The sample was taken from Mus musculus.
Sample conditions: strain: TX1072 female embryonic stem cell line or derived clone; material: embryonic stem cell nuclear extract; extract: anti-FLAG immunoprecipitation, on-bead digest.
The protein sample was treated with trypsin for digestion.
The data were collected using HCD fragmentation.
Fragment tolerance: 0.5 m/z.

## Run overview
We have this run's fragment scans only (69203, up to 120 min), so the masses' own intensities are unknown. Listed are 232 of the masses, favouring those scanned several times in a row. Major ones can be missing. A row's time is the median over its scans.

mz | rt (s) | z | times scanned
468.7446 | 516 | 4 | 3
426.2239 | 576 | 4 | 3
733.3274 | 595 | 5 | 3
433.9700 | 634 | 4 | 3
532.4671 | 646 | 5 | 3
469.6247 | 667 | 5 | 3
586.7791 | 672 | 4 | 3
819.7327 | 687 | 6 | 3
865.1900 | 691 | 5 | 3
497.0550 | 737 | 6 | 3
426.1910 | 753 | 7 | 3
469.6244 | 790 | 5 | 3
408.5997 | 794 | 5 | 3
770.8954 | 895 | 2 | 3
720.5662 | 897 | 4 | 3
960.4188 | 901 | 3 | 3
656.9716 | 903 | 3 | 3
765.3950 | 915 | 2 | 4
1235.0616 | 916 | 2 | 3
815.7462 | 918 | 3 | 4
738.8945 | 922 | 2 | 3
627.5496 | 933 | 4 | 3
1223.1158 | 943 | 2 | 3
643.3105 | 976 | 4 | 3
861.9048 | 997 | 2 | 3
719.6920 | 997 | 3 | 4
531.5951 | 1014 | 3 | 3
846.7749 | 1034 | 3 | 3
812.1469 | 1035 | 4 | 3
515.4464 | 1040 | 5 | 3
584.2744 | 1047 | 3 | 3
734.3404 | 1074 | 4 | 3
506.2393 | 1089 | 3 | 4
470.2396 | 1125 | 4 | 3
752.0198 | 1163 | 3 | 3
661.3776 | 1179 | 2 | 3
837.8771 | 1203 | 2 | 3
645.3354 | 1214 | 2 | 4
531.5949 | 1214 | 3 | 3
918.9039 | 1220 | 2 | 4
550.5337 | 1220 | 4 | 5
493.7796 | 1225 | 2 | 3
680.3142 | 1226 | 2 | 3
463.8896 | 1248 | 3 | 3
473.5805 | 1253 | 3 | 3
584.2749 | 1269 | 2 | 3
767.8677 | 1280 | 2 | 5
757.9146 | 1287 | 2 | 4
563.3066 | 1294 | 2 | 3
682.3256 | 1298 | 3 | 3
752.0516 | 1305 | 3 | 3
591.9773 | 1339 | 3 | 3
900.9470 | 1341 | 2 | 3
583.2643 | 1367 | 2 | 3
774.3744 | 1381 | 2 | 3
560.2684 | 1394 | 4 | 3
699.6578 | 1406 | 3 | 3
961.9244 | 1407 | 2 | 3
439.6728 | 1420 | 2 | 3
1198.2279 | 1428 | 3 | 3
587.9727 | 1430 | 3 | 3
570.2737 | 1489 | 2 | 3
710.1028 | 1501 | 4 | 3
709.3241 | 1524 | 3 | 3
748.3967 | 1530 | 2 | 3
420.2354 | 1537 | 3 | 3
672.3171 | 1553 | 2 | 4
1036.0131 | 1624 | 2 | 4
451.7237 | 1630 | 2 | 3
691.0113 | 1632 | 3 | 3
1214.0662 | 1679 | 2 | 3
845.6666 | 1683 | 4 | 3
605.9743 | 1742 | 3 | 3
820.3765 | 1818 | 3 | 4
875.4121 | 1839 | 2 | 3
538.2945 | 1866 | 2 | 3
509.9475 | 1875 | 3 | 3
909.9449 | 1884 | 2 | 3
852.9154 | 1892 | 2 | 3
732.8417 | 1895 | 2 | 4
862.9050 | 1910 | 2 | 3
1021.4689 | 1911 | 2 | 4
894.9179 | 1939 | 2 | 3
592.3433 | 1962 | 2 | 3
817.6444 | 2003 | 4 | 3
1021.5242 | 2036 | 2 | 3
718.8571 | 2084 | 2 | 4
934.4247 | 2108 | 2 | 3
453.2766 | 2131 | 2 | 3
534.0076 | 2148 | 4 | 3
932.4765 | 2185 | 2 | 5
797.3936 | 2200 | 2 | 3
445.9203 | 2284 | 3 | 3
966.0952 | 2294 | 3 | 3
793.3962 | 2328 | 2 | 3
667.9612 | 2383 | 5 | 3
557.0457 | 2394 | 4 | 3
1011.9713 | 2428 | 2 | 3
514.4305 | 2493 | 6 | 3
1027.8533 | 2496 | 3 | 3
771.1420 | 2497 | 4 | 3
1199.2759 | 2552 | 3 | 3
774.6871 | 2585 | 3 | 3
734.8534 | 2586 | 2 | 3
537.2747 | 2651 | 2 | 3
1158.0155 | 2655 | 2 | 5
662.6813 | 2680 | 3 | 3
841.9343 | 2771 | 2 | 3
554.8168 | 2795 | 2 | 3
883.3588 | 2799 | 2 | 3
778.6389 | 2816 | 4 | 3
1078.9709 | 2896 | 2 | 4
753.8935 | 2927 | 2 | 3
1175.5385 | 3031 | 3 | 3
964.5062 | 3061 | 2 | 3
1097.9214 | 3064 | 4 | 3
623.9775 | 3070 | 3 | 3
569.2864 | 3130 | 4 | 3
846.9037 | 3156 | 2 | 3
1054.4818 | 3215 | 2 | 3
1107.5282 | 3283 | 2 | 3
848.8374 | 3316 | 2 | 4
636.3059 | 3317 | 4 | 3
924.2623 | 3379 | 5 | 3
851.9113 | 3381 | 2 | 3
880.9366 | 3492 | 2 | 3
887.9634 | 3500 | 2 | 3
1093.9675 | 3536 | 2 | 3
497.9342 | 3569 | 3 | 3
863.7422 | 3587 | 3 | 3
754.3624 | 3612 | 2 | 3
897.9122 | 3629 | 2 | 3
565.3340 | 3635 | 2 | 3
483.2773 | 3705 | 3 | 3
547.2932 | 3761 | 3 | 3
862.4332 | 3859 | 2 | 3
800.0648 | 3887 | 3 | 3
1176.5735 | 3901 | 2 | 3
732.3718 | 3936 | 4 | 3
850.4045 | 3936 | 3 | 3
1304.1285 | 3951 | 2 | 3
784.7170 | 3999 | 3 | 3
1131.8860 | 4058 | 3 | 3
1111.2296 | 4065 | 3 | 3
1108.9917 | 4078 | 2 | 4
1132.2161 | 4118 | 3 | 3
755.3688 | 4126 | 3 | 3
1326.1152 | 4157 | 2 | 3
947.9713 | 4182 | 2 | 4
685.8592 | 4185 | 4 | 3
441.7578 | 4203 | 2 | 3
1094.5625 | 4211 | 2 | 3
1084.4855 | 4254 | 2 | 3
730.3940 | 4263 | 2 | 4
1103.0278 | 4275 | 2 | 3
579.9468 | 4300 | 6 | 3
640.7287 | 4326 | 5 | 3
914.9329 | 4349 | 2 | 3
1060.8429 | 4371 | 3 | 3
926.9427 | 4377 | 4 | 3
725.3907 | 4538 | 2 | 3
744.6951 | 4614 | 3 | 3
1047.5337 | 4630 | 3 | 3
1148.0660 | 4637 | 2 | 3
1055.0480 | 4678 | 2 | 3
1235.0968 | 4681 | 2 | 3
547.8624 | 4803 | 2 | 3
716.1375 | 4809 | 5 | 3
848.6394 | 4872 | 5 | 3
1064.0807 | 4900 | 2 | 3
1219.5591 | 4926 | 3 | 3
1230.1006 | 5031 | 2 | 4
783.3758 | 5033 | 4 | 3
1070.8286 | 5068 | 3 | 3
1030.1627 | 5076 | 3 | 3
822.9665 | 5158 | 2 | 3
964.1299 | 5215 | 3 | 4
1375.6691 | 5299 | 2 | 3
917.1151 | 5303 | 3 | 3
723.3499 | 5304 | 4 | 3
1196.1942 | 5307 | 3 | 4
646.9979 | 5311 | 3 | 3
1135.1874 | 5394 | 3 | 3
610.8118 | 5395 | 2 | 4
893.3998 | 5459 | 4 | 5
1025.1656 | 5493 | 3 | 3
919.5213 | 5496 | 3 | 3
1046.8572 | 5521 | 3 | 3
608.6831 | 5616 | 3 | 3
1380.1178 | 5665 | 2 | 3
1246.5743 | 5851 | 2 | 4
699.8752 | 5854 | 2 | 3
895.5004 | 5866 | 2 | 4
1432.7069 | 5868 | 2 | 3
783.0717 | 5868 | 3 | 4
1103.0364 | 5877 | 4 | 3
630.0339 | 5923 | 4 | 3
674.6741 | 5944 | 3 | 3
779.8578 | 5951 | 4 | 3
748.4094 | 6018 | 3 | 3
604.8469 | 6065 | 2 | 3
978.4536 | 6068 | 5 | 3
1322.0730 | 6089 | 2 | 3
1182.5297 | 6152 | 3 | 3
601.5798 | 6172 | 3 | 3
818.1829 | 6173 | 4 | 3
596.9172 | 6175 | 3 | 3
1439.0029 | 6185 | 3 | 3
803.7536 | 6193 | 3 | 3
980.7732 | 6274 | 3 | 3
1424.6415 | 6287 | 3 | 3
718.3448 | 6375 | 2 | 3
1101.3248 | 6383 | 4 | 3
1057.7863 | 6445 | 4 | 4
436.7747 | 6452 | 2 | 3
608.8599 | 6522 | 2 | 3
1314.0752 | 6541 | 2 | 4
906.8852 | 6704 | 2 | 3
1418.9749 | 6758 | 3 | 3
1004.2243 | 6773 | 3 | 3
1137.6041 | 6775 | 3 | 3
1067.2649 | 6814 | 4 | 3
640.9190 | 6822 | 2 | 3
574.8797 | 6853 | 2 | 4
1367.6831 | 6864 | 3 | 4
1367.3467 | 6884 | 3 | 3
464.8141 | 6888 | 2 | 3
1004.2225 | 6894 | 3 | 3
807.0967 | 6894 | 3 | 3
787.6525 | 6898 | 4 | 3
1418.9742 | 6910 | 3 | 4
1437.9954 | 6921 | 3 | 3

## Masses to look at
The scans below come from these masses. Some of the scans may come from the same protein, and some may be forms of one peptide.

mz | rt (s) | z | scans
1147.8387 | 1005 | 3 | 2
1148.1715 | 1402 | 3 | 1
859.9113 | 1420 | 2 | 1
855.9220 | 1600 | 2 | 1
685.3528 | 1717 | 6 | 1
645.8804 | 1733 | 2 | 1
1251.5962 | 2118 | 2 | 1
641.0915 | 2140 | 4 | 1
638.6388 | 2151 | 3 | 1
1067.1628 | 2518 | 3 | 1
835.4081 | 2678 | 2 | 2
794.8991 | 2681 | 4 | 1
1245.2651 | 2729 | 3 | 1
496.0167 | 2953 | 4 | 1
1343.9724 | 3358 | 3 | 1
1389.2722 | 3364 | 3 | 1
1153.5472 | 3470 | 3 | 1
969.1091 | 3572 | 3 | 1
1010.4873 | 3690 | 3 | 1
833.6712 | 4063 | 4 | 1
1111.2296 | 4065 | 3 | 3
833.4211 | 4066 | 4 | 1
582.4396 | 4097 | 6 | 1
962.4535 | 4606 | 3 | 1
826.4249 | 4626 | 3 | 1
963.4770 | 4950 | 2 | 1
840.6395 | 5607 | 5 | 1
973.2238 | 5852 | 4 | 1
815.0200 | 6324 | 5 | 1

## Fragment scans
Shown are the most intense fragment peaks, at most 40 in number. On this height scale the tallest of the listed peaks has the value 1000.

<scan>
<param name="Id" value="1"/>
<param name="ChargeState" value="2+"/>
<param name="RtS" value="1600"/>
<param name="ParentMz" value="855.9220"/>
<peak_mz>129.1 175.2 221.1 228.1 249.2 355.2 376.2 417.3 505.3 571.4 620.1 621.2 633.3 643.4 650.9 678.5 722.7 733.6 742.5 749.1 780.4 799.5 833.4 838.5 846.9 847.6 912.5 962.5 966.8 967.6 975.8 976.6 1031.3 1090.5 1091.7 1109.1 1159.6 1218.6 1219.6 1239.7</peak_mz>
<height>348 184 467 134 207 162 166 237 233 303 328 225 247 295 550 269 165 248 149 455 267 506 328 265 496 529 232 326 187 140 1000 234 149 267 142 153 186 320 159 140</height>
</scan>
Fragment assignments:
- y7, 799.5
- precursor-H2O^2, 846.9
- y8, 962.5
- y10, 1218.6
- y5, 571.4
- y11^2, 678.5
- y9, 1090.5
- b8^2, 505.3
- b7, 912.5
- y1, 175.2
- y10 iso1, 1219.6
- y12^2, 742.5
- y9 iso1, 1091.7
- b2, 228.1
Suggested sequence: VQQHQQYPMPELGR (0.99)

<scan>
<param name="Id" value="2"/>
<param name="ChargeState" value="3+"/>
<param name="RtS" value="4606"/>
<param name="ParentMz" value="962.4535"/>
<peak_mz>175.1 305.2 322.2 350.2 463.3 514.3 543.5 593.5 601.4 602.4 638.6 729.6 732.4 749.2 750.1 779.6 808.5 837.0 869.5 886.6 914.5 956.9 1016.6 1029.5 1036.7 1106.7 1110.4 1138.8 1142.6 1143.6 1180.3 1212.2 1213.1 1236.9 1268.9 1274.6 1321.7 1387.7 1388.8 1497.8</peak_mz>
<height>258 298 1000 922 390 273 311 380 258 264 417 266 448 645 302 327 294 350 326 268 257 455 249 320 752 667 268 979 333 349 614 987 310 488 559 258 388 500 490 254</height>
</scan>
Fragment assignments:
- a2, 322.2
- y22^2, 1212.2
- y21^2, 1138.8
- b2, 350.2
- y19^2, 1036.7
- y23^2, 1268.9
- y7, 732.4
- b3, 463.3
- y12, 1321.7
- y15^2, 837.0
- y14^2, 779.6
- y8, 869.5
- y22^3, 808.5
- y14-H2O^3 or y14-NH3^3, 514.3
- y20^2, 1110.4
- y16^2, 886.6
- y1, 175.1
- y9, 1016.6
Suggested sequence: WYLFGM(ox)GNEVDVHSAFFHGQALTSR (0.99)

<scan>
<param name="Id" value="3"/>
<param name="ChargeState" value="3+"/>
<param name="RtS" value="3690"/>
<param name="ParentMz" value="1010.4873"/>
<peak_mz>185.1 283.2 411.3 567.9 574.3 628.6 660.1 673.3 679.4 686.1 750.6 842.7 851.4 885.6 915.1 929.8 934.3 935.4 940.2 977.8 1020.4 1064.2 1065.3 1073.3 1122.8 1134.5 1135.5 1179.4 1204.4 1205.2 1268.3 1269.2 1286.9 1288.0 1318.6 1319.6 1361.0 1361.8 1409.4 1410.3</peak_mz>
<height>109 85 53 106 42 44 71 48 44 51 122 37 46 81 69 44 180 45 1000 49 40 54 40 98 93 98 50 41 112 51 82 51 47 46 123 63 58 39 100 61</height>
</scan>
Fragment assignments:
- y26^3 or b17-NH3^2, 940.2
- y13, 1318.6
- y22^2, 1204.4
- a2, 185.1
- y11^2, 567.9
- y26^2, 1409.4
- y20^2, 1073.3
- y11, 1134.5
- y21^2, 1122.8
- y23^2, 1268.3
- b8 or y17^2, 885.6
- y13^2, 660.1
- y13 iso1, 1319.6
- y25^2, 1361.0
- y20-H2O^2, 1064.2
- y11 iso1, 1135.5
- y27^3, 977.8
- y8, 851.4
- y18^3, 628.6
- y6, 679.4
- y10-NH3, 1020.4
Suggested sequence: VLPGQQYVYVLHANEPSPGEGDSNCVTR (0.90)

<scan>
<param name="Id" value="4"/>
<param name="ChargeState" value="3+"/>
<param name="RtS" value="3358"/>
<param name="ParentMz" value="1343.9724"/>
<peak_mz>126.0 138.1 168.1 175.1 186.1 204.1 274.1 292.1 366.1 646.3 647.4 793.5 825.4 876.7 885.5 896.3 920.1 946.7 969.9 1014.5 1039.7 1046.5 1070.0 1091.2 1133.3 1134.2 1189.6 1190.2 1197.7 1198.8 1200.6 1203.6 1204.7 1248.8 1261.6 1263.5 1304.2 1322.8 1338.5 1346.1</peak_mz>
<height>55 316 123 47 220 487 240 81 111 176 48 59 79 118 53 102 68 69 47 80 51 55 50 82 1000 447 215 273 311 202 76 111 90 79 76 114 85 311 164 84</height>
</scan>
Fragment assignments:
- y6, 646.3
- y16^2, 876.7
- b9, 896.3
- b8, 825.4
- y32^3, 1200.6
- b17^2, 946.7
- b18^2, 1039.7
- y19^2, 1070.0
- y6 iso1, 647.4
- b2, 175.1
Suggested sequence: SSQQASHVAPKETFTYEWTVPKEM(ox)GPTYADPVCLSK isolated at M+1 (0.55) / anything else (0.45)

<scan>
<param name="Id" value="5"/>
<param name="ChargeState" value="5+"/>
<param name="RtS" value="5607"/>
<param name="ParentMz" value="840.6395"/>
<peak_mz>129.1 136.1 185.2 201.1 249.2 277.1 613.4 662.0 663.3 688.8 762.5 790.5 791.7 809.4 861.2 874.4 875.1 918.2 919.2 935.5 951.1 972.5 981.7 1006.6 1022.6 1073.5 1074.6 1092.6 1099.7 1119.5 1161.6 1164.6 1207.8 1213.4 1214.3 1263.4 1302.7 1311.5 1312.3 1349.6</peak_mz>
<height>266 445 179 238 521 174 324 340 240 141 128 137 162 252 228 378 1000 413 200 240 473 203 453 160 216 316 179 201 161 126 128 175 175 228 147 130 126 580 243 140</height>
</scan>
Fragment assignments:
- y23^2, 1311.5
- a2, 249.2
- imm. Y, 136.1
- y16^2 or y24^3, 918.2
- y23^3 or y8-NH3, 874.4
- y1-H2O, 129.1
- y21^3, 809.4
- y6, 663.3
- y21^2, 1213.4
- a8, 972.5
- b2, 277.1
- y9, 1006.6
- b11, 1349.6
- b6, 790.5
- y7, 762.5
- y10, 1119.5
Suggested sequence: LYEEVRIPYGEPMPVGFEEKPVYIKDLDEVGQLAFK isolated at M+1 (0.90)

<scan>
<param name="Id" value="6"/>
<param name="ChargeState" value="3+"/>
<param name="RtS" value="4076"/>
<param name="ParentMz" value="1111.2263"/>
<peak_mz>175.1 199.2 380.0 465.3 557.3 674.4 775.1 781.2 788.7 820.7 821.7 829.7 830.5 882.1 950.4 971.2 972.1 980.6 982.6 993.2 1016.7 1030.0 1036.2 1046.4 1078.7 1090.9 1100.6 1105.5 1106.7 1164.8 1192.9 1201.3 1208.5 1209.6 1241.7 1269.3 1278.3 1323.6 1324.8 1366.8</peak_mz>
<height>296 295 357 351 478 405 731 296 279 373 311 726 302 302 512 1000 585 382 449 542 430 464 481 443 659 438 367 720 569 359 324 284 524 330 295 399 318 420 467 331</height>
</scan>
Fragment assignments:
- precursor-H2O^3, 1105.5
- y9, 950.4
- y30^3, 1036.2
- y13, 1324.8
- b21^2, 1090.9
- y7, 674.4
- y22^2, 1164.8
- y26^2, 1366.8
- a2, 199.2
- b15-H2O^2, 788.7
Suggested sequence: LISQTGPVHAPIFTMSVEVDGSN(deam)FEASGPSKK (0.40) / LISQTGPVHAPIFTMSVEVDGSNFEASGPSKK isolated at M+1 (0.10) / anything else (0.50)

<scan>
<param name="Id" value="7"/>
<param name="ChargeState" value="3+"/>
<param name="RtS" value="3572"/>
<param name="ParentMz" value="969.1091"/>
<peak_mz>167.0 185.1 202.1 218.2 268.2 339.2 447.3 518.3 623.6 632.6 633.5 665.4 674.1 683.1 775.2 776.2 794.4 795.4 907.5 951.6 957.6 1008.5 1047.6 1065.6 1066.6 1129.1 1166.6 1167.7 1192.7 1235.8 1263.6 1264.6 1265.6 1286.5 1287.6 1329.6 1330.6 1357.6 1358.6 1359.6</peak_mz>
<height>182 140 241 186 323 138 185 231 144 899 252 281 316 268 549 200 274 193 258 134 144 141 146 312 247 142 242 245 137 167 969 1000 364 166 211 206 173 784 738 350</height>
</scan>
Fragment assignments:
- y13, 1263.6
- y13^2, 632.6
- b12, 1357.6
- b12 iso1, 1358.6
- y16^2, 775.2
- y11, 1065.6
- y7, 665.4
- y8, 794.4
- y14^2, 683.1
- y9, 907.5
- y11 iso1, 1066.6
- y12, 1166.6
- b2, 202.1
- y6, 518.3
- b25^2, 1287.6
- a12, 1329.6
- y2, 218.2
- y5, 447.3
- y24^2, 1235.8
- b11, 1286.5
- y11-H2O or b20-H2O^2, 1047.6
- y10, 1008.5
- b2-NH3, 185.1
Suggested sequence: SNSFSDEREFSAPSTPTGTLEFAGGDAK (0.99)

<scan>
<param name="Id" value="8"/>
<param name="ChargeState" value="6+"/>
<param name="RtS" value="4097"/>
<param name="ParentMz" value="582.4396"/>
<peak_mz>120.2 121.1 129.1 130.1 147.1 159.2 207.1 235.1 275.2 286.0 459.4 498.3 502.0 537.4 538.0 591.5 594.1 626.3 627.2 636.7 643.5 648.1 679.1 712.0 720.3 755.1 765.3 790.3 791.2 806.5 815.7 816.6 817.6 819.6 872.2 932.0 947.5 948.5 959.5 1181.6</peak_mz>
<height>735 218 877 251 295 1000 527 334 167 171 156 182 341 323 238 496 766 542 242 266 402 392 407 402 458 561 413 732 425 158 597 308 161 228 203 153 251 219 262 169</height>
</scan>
Fragment assignments: no assignments
Suggested sequence: no confident match

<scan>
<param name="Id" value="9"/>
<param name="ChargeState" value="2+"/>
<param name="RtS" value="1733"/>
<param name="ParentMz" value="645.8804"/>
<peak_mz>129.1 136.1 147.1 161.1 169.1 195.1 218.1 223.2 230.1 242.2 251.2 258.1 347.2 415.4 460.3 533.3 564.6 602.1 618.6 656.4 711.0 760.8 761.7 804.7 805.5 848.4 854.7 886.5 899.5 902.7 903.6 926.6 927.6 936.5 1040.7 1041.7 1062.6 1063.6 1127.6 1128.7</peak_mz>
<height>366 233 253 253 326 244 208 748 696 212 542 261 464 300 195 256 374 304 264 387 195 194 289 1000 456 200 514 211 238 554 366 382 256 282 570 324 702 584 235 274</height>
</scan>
Fragment assignments:
- a2, 223.2
- y10, 1040.7
- b2, 251.2
- b3-H2O, 347.2
- y9, 926.6
- y1-H2O, 129.1
- y10 iso1, 1041.7
- y8^2, 415.4
- y2-NH3, 258.1
- y9 iso1, 927.6
- a5, 533.3
- y1, 147.1
- b11-NH3, 1127.6
- b9-NH3, 886.5
Suggested sequence: HINPVAASLIQK (0.90)

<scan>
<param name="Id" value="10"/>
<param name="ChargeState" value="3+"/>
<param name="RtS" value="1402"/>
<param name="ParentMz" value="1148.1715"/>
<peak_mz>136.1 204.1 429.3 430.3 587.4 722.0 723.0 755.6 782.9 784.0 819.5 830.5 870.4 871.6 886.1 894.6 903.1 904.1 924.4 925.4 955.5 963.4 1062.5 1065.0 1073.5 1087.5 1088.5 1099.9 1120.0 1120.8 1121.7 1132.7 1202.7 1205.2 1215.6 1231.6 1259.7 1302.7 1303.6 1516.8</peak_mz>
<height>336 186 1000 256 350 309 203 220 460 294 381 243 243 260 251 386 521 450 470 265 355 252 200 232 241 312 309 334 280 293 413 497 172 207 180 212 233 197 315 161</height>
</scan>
Fragment assignments:
- y4, 429.3
- y16^2, 903.1
- y9, 924.4
- b15^2, 819.5
- y6, 587.4
- imm. Y, 136.1
- y10, 1087.5
- y9 iso1, 925.4
- y4 iso1, 430.3
- b22^2, 1259.7
- b14^2, 755.6
- y12, 1302.7
- y2, 204.1
- y11, 1215.6
Suggested sequence: ASYSSGYQSHQGQQQPYNQSQYSSYGTPQGK isolated at M+1 (0.85) / anything else (0.15)

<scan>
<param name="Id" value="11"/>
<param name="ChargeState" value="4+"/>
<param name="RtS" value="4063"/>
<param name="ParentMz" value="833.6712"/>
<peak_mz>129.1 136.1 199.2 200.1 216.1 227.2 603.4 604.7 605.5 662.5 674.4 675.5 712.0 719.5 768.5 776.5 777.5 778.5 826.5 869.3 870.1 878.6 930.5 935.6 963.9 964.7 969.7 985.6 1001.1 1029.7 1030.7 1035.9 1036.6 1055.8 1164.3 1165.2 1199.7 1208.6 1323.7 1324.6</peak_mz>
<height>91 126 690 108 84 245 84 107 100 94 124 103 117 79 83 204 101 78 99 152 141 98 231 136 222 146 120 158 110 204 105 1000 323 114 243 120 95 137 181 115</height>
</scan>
Fragment assignments:
- y30^3, 1035.9
- a2, 199.2
- b2, 227.2
- y22^2, 1164.3
- y27^3, 930.5
- y28^3, 963.9
- y15^2 or y22^3, 776.5
- y13, 1323.7
- y19^2, 985.6
- y17^2, 869.3
- y12, 1208.6
- y7, 674.4
- y14^2, 712.0
- y13 iso1, 1324.6
- y23^2, 1199.7
- y13^2, 662.5
- y1-H2O, 129.1
- y6, 603.4
- a8, 768.5
Suggested sequence: LISQTGPVHAPIFTMSVEVDGSNFEASGPSKK isolated at M+1 (0.70) / LISQ(deam)TGPVHAPIFTMSVEVDGSNFEASGPSKK (0.15) / anything else (0.15)

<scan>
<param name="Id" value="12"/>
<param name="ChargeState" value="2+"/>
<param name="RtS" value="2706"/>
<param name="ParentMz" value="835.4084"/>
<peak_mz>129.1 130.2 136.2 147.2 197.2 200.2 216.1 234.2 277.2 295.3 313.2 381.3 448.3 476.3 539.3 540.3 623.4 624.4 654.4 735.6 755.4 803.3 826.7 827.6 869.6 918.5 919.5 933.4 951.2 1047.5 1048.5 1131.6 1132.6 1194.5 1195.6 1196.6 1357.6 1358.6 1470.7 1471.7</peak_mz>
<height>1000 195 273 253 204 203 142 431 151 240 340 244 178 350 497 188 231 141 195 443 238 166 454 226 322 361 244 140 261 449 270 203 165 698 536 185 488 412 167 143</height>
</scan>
Fragment assignments:
- y1-H2O, 129.1
- y10, 1194.5
- y10 iso1, 1195.6
- y5, 539.3
- y11, 1357.6
- precursor-H2O^2, 826.7
- y9, 1047.5
- y2, 234.2
- y11 iso1, 1358.6
- y8, 918.5
- b4, 476.3
- b3, 313.2
- imm. Y, 136.2
- y9 iso1, 1048.5
- y1, 147.2
- y8 iso1, 919.5
- y3, 381.3
- b3-H2O, 295.3
- y7, 755.4
- b5, 623.4
- b2, 200.2
- b9, 1131.6
- y6, 654.4
- y5 iso1, 540.3
- a4, 448.3
- y12, 1470.7
- b9 iso1, 1132.6
- y12 iso1, 1471.7
- y2-H2O, 216.1
Suggested sequence: KALYFEYTDGTFSK (0.99)

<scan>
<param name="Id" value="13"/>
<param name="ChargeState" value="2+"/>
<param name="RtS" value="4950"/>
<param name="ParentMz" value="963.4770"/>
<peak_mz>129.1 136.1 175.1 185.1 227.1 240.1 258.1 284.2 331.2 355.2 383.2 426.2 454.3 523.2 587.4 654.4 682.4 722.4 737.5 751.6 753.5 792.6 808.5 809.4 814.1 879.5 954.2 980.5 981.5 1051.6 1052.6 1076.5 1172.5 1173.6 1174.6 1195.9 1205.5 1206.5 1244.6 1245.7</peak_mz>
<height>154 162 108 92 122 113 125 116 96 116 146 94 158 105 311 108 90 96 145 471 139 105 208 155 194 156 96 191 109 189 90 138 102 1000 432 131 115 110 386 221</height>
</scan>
Fragment assignments:
- y11, 1173.6
- y11 iso1, 1174.6
- y12, 1244.6
- y11^2, 587.4
- y12 iso1, 1245.7
- y16^2, 814.1
- y7, 809.4
- b8, 753.5
- y10, 1076.5
- y1, 175.1
- a7, 654.4
- y6, 722.4
- b7, 682.4
Suggested sequence: ADLPEGVAPPGLSPAEFCR (0.90)

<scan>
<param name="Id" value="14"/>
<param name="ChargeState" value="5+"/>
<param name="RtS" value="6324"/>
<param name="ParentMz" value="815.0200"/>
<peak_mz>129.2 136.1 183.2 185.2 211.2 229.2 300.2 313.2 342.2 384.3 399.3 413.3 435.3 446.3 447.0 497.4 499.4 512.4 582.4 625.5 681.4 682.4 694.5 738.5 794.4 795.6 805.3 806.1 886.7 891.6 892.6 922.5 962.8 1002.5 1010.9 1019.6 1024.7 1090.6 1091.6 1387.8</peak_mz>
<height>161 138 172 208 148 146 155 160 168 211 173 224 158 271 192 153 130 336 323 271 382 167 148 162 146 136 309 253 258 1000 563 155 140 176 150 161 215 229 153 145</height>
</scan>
Fragment assignments:
- y8, 891.6
- y8 iso1, 892.6
- y6, 681.4
- b5, 512.4
- y5, 582.4
- b6, 625.5
- y8^2, 446.3
- y10, 1090.6
- b4, 413.3
- b10, 1024.7
- y9-NH3, 1002.5
- b3, 342.2
- y6 iso1, 682.4
- b7, 738.5
- y1-H2O, 129.2
- y9, 1019.6
- b6^2, 313.2
- y4, 435.3
- y10 iso1, 1091.6
- y13^2, 694.5
- b2-H2O, 211.2
- b2, 229.2
- y7, 794.4
- y13, 1387.8
Suggested sequence: IDLAVLLGKTPSSMENDSSNLDPSQAPSLAQPLVFSNSK (0.90)

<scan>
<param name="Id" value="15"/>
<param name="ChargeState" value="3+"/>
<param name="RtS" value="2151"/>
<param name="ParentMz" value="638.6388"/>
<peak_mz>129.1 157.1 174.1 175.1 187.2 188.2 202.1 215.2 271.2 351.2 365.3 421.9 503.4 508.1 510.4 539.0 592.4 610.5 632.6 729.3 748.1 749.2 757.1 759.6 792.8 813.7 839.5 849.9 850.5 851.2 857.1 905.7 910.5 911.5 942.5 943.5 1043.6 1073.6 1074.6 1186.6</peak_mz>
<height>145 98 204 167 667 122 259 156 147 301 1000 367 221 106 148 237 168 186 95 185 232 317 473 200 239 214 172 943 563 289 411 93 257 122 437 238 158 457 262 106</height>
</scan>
Fragment assignments:
- y14^2, 757.1
- y8, 942.5
- y16^2, 857.1
- b2, 202.1
- y8 iso1, 943.5
- y15^2, 813.7
- a2, 174.1
- y11-H2O^2, 610.5
- y9, 1043.6
- b3-H2O, 271.2
- y1-H2O, 157.1
Suggested sequence: NSSLSGMGHTPELEEAVR (0.90)

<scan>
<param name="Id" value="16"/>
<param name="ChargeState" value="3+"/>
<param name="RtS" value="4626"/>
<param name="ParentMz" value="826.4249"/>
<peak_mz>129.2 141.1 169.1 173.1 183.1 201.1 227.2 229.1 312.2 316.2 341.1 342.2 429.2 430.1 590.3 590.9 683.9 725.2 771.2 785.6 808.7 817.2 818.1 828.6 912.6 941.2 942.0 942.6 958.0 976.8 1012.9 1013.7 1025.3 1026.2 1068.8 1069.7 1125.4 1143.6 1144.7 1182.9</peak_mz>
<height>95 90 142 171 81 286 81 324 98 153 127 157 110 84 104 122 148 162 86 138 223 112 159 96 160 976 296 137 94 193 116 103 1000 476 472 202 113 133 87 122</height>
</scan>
Fragment assignments:
- y18^2, 1025.3
- y16^2, 941.2
- y19^2, 1068.8
- b2, 229.1
- a2, 201.1
- y17^2, 976.8
- b3, 342.2
- y18^3, 683.9
- y10, 1143.6
- y21^2, 1182.9
- y20^2, 1125.4
- b4, 429.2
- y1-H2O, 129.2
- y10 iso1, 1144.7
- y13^2, 771.2
Suggested sequence: IDISPAPENPHYCLTPELLQVK (0.90)

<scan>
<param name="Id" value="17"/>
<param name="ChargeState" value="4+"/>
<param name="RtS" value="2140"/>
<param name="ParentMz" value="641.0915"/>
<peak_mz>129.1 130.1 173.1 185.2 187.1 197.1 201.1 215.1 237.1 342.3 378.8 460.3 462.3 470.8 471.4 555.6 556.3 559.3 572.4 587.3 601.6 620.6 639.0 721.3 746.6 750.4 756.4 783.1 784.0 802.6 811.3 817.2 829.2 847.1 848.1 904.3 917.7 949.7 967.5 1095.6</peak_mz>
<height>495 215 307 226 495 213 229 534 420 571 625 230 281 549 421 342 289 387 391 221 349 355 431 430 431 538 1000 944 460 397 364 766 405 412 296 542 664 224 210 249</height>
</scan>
Fragment assignments:
- y7, 756.4
- y22^3, 817.2
- y7^2, 378.8
- y20^3, 750.4
- b2, 215.1
- y1-H2O, 129.1
- a2, 187.1
- b15^2, 847.1
- y5, 572.4
- y16^3, 601.6
- y10, 1095.6
- b2-H2O, 197.1
Suggested sequence: ITVEDSDKHLLKSPELPSPQAEK (0.90)

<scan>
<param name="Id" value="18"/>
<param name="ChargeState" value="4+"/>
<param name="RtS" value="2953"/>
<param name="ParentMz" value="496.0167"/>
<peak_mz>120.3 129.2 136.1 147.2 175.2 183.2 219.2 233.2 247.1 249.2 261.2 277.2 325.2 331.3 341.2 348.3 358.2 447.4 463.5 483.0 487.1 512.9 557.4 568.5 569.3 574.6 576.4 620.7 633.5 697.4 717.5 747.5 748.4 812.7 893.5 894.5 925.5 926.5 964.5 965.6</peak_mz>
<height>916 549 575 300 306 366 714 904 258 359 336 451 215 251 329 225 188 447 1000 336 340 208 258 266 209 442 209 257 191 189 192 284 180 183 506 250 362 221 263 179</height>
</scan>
Fragment assignments:
- y7^2, 463.5
- imm. F, 120.3
- a2, 233.2
- imm. Y, 136.1
- y1-H2O, 129.2
- y14^3, 574.6
- y7, 925.5
- b2, 261.2
- y1, 147.2
- a5, 557.4
- y7 iso1, 926.5
- y8^2, 512.9
- b3, 358.2
- y13^2, 812.7
Suggested sequence: LFPLNQEDVPDKFKYK (0.90)

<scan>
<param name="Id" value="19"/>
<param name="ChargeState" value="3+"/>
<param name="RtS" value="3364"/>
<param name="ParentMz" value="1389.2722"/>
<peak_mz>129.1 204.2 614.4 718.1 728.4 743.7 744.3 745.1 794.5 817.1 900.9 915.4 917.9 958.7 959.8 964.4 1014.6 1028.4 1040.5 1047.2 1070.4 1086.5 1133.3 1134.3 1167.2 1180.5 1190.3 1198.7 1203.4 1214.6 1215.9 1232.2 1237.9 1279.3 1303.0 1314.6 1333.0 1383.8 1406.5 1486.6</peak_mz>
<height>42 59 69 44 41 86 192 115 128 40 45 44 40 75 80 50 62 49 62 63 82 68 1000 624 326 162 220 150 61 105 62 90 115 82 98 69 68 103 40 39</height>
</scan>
Fragment assignments:
- y14^2, 744.3
- y15^2, 794.5
- b22^2, 1232.2
- y7, 718.1
- y9-H2O, 915.4
- y1-H2O, 129.1
- y14, 1486.6
Suggested sequence: AVSDWIDEQEKGNSELSEAENMDTPPDDESKEGAGEQK isolated at M+1 (0.55) / anything else (0.45)

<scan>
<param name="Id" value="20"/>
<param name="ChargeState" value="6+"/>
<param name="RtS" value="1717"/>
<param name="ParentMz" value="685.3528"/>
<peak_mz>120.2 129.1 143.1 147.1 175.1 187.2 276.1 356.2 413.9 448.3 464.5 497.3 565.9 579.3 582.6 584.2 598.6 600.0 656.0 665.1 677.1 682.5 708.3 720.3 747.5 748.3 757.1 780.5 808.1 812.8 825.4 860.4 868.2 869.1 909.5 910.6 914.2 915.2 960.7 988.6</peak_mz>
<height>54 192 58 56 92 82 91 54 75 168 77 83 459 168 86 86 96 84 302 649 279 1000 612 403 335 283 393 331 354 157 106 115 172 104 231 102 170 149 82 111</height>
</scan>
Fragment assignments: no assignments
Suggested sequence: not identified

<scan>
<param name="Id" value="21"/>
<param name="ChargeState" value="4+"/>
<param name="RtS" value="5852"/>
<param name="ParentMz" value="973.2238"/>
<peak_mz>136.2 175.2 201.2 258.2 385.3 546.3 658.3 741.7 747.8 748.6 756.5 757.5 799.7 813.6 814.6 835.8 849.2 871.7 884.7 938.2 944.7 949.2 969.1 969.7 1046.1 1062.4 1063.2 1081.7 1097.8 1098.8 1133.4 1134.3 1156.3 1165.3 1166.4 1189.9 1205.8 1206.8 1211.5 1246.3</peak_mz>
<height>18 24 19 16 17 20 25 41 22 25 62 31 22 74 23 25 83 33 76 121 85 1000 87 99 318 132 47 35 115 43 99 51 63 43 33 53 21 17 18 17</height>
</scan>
Fragment assignments:
- precursor-H3PO4^4, 949.2
- y19^2, 1062.4
- y20^2, 1097.8
- y21^2, 1133.4
- b15^2, 849.2
- b16^2, 884.7
- b14^2, 813.6
- b23-H3PO4^2, 1156.3
- y22^2, 1189.9
- y12^2, 741.7
- b6-H3PO4, 658.3
- b16-H3PO4^2, 835.8
- y1, 175.2
- b15-H3PO4^2, 799.7
- y4, 546.3
- b10, 1211.5
- b2, 258.2
Suggested sequence: RTS(ph)SEDLRDATSLLAAGEGGLLDEVEPLRPDELER (0.40) / RTSS(ph)EDLRDATSLLAAGEGGLLDEVEPLRPDELER (0.35) / anything else (0.25)

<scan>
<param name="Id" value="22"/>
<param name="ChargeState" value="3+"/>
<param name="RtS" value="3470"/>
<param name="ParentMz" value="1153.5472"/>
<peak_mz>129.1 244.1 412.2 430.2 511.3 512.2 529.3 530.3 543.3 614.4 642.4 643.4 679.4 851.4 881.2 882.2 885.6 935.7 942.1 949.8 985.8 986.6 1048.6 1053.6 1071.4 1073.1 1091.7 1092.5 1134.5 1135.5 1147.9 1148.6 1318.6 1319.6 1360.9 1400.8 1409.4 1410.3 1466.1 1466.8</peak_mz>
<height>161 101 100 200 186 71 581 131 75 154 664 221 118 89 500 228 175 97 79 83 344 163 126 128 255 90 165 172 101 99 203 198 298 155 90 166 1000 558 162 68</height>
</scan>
Relative to scan 3, the neutral mass is about 429.18 Da heavier. Shared peaks include scan 3's y6, y8, y11, y13, y20^2, y25^2 and y26^2.
Fragment assignments:
- y26^2, 1409.4
- b6, 642.4
- b5, 529.3
- y13, 1318.6
- b19^2, 1071.4
- b6 iso1, 643.4
- precursor-H2O^3, 1147.9
- b4, 430.2
- b5-H2O, 511.3
- y17^2, 885.6
- y30^3, 1091.7
- y27^2, 1466.1
- y13 iso1, 1319.6
- a6, 614.4
- b5 iso1, 530.3
- y29^3, 1053.6
- y6, 679.4
- y11, 1134.5
- b4-H2O, 412.2
- y25^2, 1360.9
- y20^2, 1073.1
- y8, 851.4
- b17^2, 949.8
- y18^2, 942.1
Suggested sequence: ADDKVLPGQQYVYVLHANEPSPGEGDSNCVTR (0.90)

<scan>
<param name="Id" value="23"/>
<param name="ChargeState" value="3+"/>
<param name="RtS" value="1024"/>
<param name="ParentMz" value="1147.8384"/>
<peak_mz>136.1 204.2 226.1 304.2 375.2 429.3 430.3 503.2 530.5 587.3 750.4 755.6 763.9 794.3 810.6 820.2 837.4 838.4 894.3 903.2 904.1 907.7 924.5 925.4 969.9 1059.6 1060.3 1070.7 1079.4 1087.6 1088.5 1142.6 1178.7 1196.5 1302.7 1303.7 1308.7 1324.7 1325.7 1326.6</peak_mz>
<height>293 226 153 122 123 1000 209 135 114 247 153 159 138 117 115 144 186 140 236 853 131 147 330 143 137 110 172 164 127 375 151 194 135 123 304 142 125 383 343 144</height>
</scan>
Fragment assignments:
- y4, 429.3
- y16^2, 903.2
- y10, 1087.6
- y9, 924.5
- y12, 1302.7
- imm. Y, 136.1
- y6, 587.3
- y2, 204.2
- y4 iso1, 430.3
- y8, 837.4
- b19^2, 1070.7
- b14^2, 755.6
- y7, 750.4
- y10 iso1, 1088.5
- y9 iso1, 925.4
- y12 iso1, 1303.7
- b11, 1196.5
- b3-H2O, 304.2
- b15-H2O^2, 810.6
- y5, 530.5
Suggested sequence: ASYSSGYQSHQGQQQPYNQSQYSSYGTPQGK (0.90)

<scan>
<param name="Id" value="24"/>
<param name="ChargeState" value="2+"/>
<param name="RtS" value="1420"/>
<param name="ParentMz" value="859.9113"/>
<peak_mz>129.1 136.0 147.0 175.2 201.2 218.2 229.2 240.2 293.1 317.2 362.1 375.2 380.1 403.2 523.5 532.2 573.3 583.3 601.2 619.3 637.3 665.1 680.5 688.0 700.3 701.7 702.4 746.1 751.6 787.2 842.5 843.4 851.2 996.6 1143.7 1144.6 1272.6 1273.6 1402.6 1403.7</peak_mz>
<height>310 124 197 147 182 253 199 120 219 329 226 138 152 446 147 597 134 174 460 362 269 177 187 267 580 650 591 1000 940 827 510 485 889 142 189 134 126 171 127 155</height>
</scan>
Fragment assignments:
- y12^2, 746.1
- b12^2, 751.6
- precursor-H2O^2, 851.2
- b13^2, 787.2
- b11^2, 701.7
- y3, 317.2
- y1-H2O, 129.1
- b10^2 or y10^2, 637.3
- y2, 218.2
- b2, 229.2
- y1, 147.0
- y9, 1143.7
- y11^2, 680.5
- a2 or y2-NH3, 201.2
- y5, 583.3
- b10, 1273.6
- y8, 996.6
- y9 iso1, 1144.6
- b11, 1402.6
- y10, 1272.6
Suggested sequence: LDMSEFQERHEVAK (0.99)

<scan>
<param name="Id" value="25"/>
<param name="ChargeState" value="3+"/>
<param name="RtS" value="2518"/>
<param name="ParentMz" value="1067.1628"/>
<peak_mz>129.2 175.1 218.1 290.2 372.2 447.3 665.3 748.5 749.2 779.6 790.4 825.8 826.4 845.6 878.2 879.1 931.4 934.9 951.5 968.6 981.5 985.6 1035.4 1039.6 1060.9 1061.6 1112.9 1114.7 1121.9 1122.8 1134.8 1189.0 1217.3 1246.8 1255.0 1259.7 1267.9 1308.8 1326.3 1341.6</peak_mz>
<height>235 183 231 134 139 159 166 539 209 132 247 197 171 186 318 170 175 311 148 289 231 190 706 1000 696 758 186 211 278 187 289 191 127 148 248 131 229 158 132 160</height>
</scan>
Fragment assignments:
- precursor-H2O^3, 1060.9
- y22^2, 1134.8
- b17^2, 968.6
- b13^2, 790.4
- y1-H2O, 129.2
- y2, 218.1
- b23^2, 1267.9
- b14^2, 825.8
- b23^3 or y18-NH3^2, 845.6
- b8, 931.4
- y7, 665.3
- y5, 447.3
- y4-H2O, 372.2
Suggested sequence: HRSNSFSDEREFSAPSTPTGTLEFAGGDAK isolated at M+1 (0.90)

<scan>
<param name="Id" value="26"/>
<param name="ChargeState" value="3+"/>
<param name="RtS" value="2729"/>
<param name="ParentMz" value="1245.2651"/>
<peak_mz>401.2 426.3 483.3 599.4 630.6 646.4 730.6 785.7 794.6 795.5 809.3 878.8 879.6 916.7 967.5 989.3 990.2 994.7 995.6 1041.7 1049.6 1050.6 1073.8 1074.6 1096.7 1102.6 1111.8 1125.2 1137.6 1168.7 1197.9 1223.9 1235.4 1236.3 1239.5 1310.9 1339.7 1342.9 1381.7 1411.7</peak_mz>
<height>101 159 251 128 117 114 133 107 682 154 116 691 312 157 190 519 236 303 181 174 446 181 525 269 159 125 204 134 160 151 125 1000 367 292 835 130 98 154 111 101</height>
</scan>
Fragment assignments:
- b14^2, 794.6
- y20^2, 1073.8
- b9, 1049.6
- b18^2, 994.7
- y5, 483.3
- b20^2, 1111.8
- y9, 967.5
- b9 iso1, 1050.6
- y21^2, 1137.6
- y4, 426.3
- b16^2, 916.7
- y25^2, 1342.9
- b13^2, 730.6
- b5, 599.4
- b22^2, 1197.9
- b20-H2O^2, 1102.6
- b11^2 or b17^3, 630.6
- y7, 809.3
- y6, 646.4
- y12, 1339.7
Suggested sequence: VTFHNKGQHPLSIQPM(ox)GVSFTAENEGTYYGPPGR isolated at M+1 (0.55) / VTFHNKGQHPLSIQ(deam)PM(ox)GVSFTAENEGTYYGPPGR (0.10) / VTFHNKGQHPLSIQPM(ox)GVSFTAEN(deam)EGTYYGPPGR (0.05) / VTFHNKGQ(deam)HPLSIQPM(ox)GVSFTAENEGTYYGPPGR (0.05) / anything else (0.25)

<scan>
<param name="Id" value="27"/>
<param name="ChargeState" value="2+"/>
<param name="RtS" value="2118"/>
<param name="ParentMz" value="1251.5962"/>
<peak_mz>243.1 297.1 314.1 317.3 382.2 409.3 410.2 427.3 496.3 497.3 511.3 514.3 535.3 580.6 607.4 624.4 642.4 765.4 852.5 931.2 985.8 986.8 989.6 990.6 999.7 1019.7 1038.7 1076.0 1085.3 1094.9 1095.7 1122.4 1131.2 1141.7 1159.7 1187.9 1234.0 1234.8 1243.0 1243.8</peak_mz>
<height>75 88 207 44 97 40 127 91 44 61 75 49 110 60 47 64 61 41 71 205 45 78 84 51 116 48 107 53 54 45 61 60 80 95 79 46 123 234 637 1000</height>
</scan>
Fragment assignments:
- precursor-H2O^2, 1243.0
- b3, 314.1
- y18^2, 931.2
- b4-NH3, 410.2
- y5, 535.3
- y20^2, 1038.7
- b4, 427.3
- b3-NH3, 297.1
- y9, 989.6
- b2, 243.1
- y8, 852.5
- b6-H2O, 624.4
- b6, 642.4
- b5-NH3, 497.3
- y9 iso1, 990.6
- b5, 514.3
- b5-H2O, 496.3
- y3, 317.3
- y7, 765.4
- b4-H2O, 409.3
Suggested sequence: QNAISQPASGSTFSHHSMVSMLGK (0.90)

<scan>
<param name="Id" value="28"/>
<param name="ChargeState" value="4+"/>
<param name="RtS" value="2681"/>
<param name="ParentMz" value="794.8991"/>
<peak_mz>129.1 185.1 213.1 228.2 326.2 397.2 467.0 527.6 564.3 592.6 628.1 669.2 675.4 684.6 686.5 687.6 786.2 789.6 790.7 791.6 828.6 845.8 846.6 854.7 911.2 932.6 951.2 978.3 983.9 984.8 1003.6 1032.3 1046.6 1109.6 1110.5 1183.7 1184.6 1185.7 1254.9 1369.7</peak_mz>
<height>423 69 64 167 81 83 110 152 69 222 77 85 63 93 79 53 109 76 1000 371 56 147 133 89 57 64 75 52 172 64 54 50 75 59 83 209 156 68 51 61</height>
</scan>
Fragment assignments:
- precursor-H2O^4, 790.7
- y1-H2O, 129.1
- y10^2 or b6, 592.6
- y10, 1183.7
- y15-H2O^2 or b15-NH3^2, 845.8
- b20^2, 1110.5
- b8-NH3, 789.6
- b7-H2O, 675.4
- y12, 1369.7
Suggested sequence: AFAQSSTLQIHKRTHTGEKPYECKQCGK (0.90)

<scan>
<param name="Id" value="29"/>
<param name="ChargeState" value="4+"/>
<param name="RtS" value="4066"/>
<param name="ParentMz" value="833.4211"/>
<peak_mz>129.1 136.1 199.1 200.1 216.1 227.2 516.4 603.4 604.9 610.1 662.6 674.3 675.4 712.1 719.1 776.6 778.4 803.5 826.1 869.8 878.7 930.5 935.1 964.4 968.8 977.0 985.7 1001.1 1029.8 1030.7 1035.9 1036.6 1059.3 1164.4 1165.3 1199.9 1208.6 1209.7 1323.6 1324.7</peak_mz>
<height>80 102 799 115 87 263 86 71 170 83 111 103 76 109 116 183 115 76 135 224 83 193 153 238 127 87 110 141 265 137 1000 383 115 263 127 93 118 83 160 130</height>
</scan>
Fragment assignments:
- y30^3, 1035.9
- a2, 199.1
- y22^2, 1164.4
- b2, 227.2
- y17^2, 869.8
- y27^3, 930.5
- y22^3 or y15^2, 776.6
- y12^2, 604.9
- y13, 1323.6
- y18^2, 935.1
- y16^2, 826.1
- y13 iso1, 1324.7
- y12, 1208.6
- y20^2, 1059.3
- b8-H2O, 778.4
- y13^2, 662.6
- y19^2, 985.7
- y14^2, 712.1
- y7, 674.3
- y23^2, 1199.9
- y5, 516.4
- y12 iso1, 1209.7
- y1-H2O, 129.1
- y8, 803.5
- y6, 603.4
Suggested sequence: LISQTGPVHAPIFTMSVEVDGSNFEASGPSKK (0.99)

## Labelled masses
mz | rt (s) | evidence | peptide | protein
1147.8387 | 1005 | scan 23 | ASYSSGYQSHQGQQQPYNQSQYSSYGTPQGK | Ilf3
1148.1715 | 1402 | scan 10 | ASYSSGYQSHQGQQQPYNQSQYSSYGTPQGK isolated at M+1 | Ilf3
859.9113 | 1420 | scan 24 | LDMSEFQERHEVAK | Clpb
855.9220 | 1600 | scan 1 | VQQHQQYPMPELGR | Garre1
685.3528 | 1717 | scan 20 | unknown | -
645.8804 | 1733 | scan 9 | HINPVAASLIQK | Plk1
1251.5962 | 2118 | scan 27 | QNAISQPASGSTFSHHSMVSMLGK | Ubap2l
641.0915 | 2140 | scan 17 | ITVEDSDKHLLKSPELPSPQAEK | Clpb
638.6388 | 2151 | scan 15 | NSSLSGMGHTPELEEAVR | Garre1
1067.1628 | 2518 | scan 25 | HRSNSFSDEREFSAPSTPTGTLEFAGGDAK isolated at M+1 | Ahnak
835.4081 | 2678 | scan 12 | KALYFEYTDGTFSK | Cp
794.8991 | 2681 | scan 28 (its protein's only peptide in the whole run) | AFAQSSTLQIHKRTHTGEKPYECKQCGK | Predicted gene 14444 (A2ARW3) (rests on one peptide)
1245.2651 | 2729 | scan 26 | VTFHNKGQHPLSIQPM(ox)GVSFTAENEGTYYGPPGR isolated at M+1 (uncertain) | Cp, if the peptide is right
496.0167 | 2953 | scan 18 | LFPLNQEDVPDKFKYK | Eif2b1
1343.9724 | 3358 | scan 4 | SSQQASHVAPKETFTYEWTVPKEM(ox)GPTYADPVCLSK isolated at M+1 (uncertain) | a variant or close relative of Cp, if the peptide is right
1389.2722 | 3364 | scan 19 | AVSDWIDEQEKGNSELSEAENMDTPPDDESKEGAGEQK isolated at M+1 (uncertain) | Ilf3, if the peptide is right
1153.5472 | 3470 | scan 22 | ADDKVLPGQQYVYVLHANEPSPGEGDSNCVTR | Cp
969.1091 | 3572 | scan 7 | SNSFSDEREFSAPSTPTGTLEFAGGDAK | Ahnak
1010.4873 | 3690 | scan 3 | VLPGQQYVYVLHANEPSPGEGDSNCVTR | Cp
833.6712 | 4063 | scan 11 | LISQTGPVHAPIFTMSVEVDGSNFEASGPSKK isolated at M+1 (modification uncertain) | Ilf3
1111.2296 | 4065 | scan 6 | LISQTGPVHAPIFTMSVEVDGSN(deam)FEASGPSKK (only a guess) | Ilf3, if the peptide is right
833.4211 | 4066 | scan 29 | LISQTGPVHAPIFTMSVEVDGSNFEASGPSKK | Ilf3
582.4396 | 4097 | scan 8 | unknown | -
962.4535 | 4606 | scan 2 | WYLFGM(ox)GNEVDVHSAFFHGQALTSR | Cp
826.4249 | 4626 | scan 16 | IDISPAPENPHYCLTPELLQVK | Dock7
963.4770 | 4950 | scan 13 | ADLPEGVAPPGLSPAEFCR | Rhot2
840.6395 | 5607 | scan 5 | LYEEVRIPYGEPMPVGFEEKPVYIKDLDEVGQLAFK isolated at M+1 | Ascc3
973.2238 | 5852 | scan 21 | RTS(ph)SEDLRDATSLLAAGEGGLLDEVEPLRPDELER (only a guess) | Slain2, if the peptide is right
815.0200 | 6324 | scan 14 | IDLAVLLGKTPSSMENDSSNLDPSQAPSLAQPLVFSNSK | Ubap2l

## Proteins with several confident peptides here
- Scans 1 and 15: 2 peptides of Granule associated Rac and RHOG effector 1 (Garre1, Q8C5X1). These scans cover residues 26-39 and 207-224 of its 1059 residues.
- Scans 2, 3, 12 and 22: 4 peptides of Ceruloplasmin (Cp, Q61147). These scans cover residues 69-82, 145-176 and 282-306 of its 1061 residues. Scans 4 and 26 may belong here too.
- Scans 7 and 25: 2 peptides of AHNAK nucleoprotein (Ahnak, E9Q616). These scans cover residues 5551-5580 of its 5656 residues.
- Scans 10, 11, 23 and 29: 2 peptides of Interleukin enhancer-binding factor 3 (Ilf3, Q9Z1X4). These scans cover residues 420-451 and 744-774 of its 898 residues. Scans 6 and 19 may belong here too.
- Scans 14 and 27: 2 peptides of Ubiquitin-associated protein 2-like (Ubap2l, Q80X50). These scans cover residues 302-364 of its 1107 residues.
- Scans 17 and 24: 2 peptides of Mitochondrial disaggregase (Clpb, Q60649). These scans cover residues 379-392 and 621-643 of its 677 residues.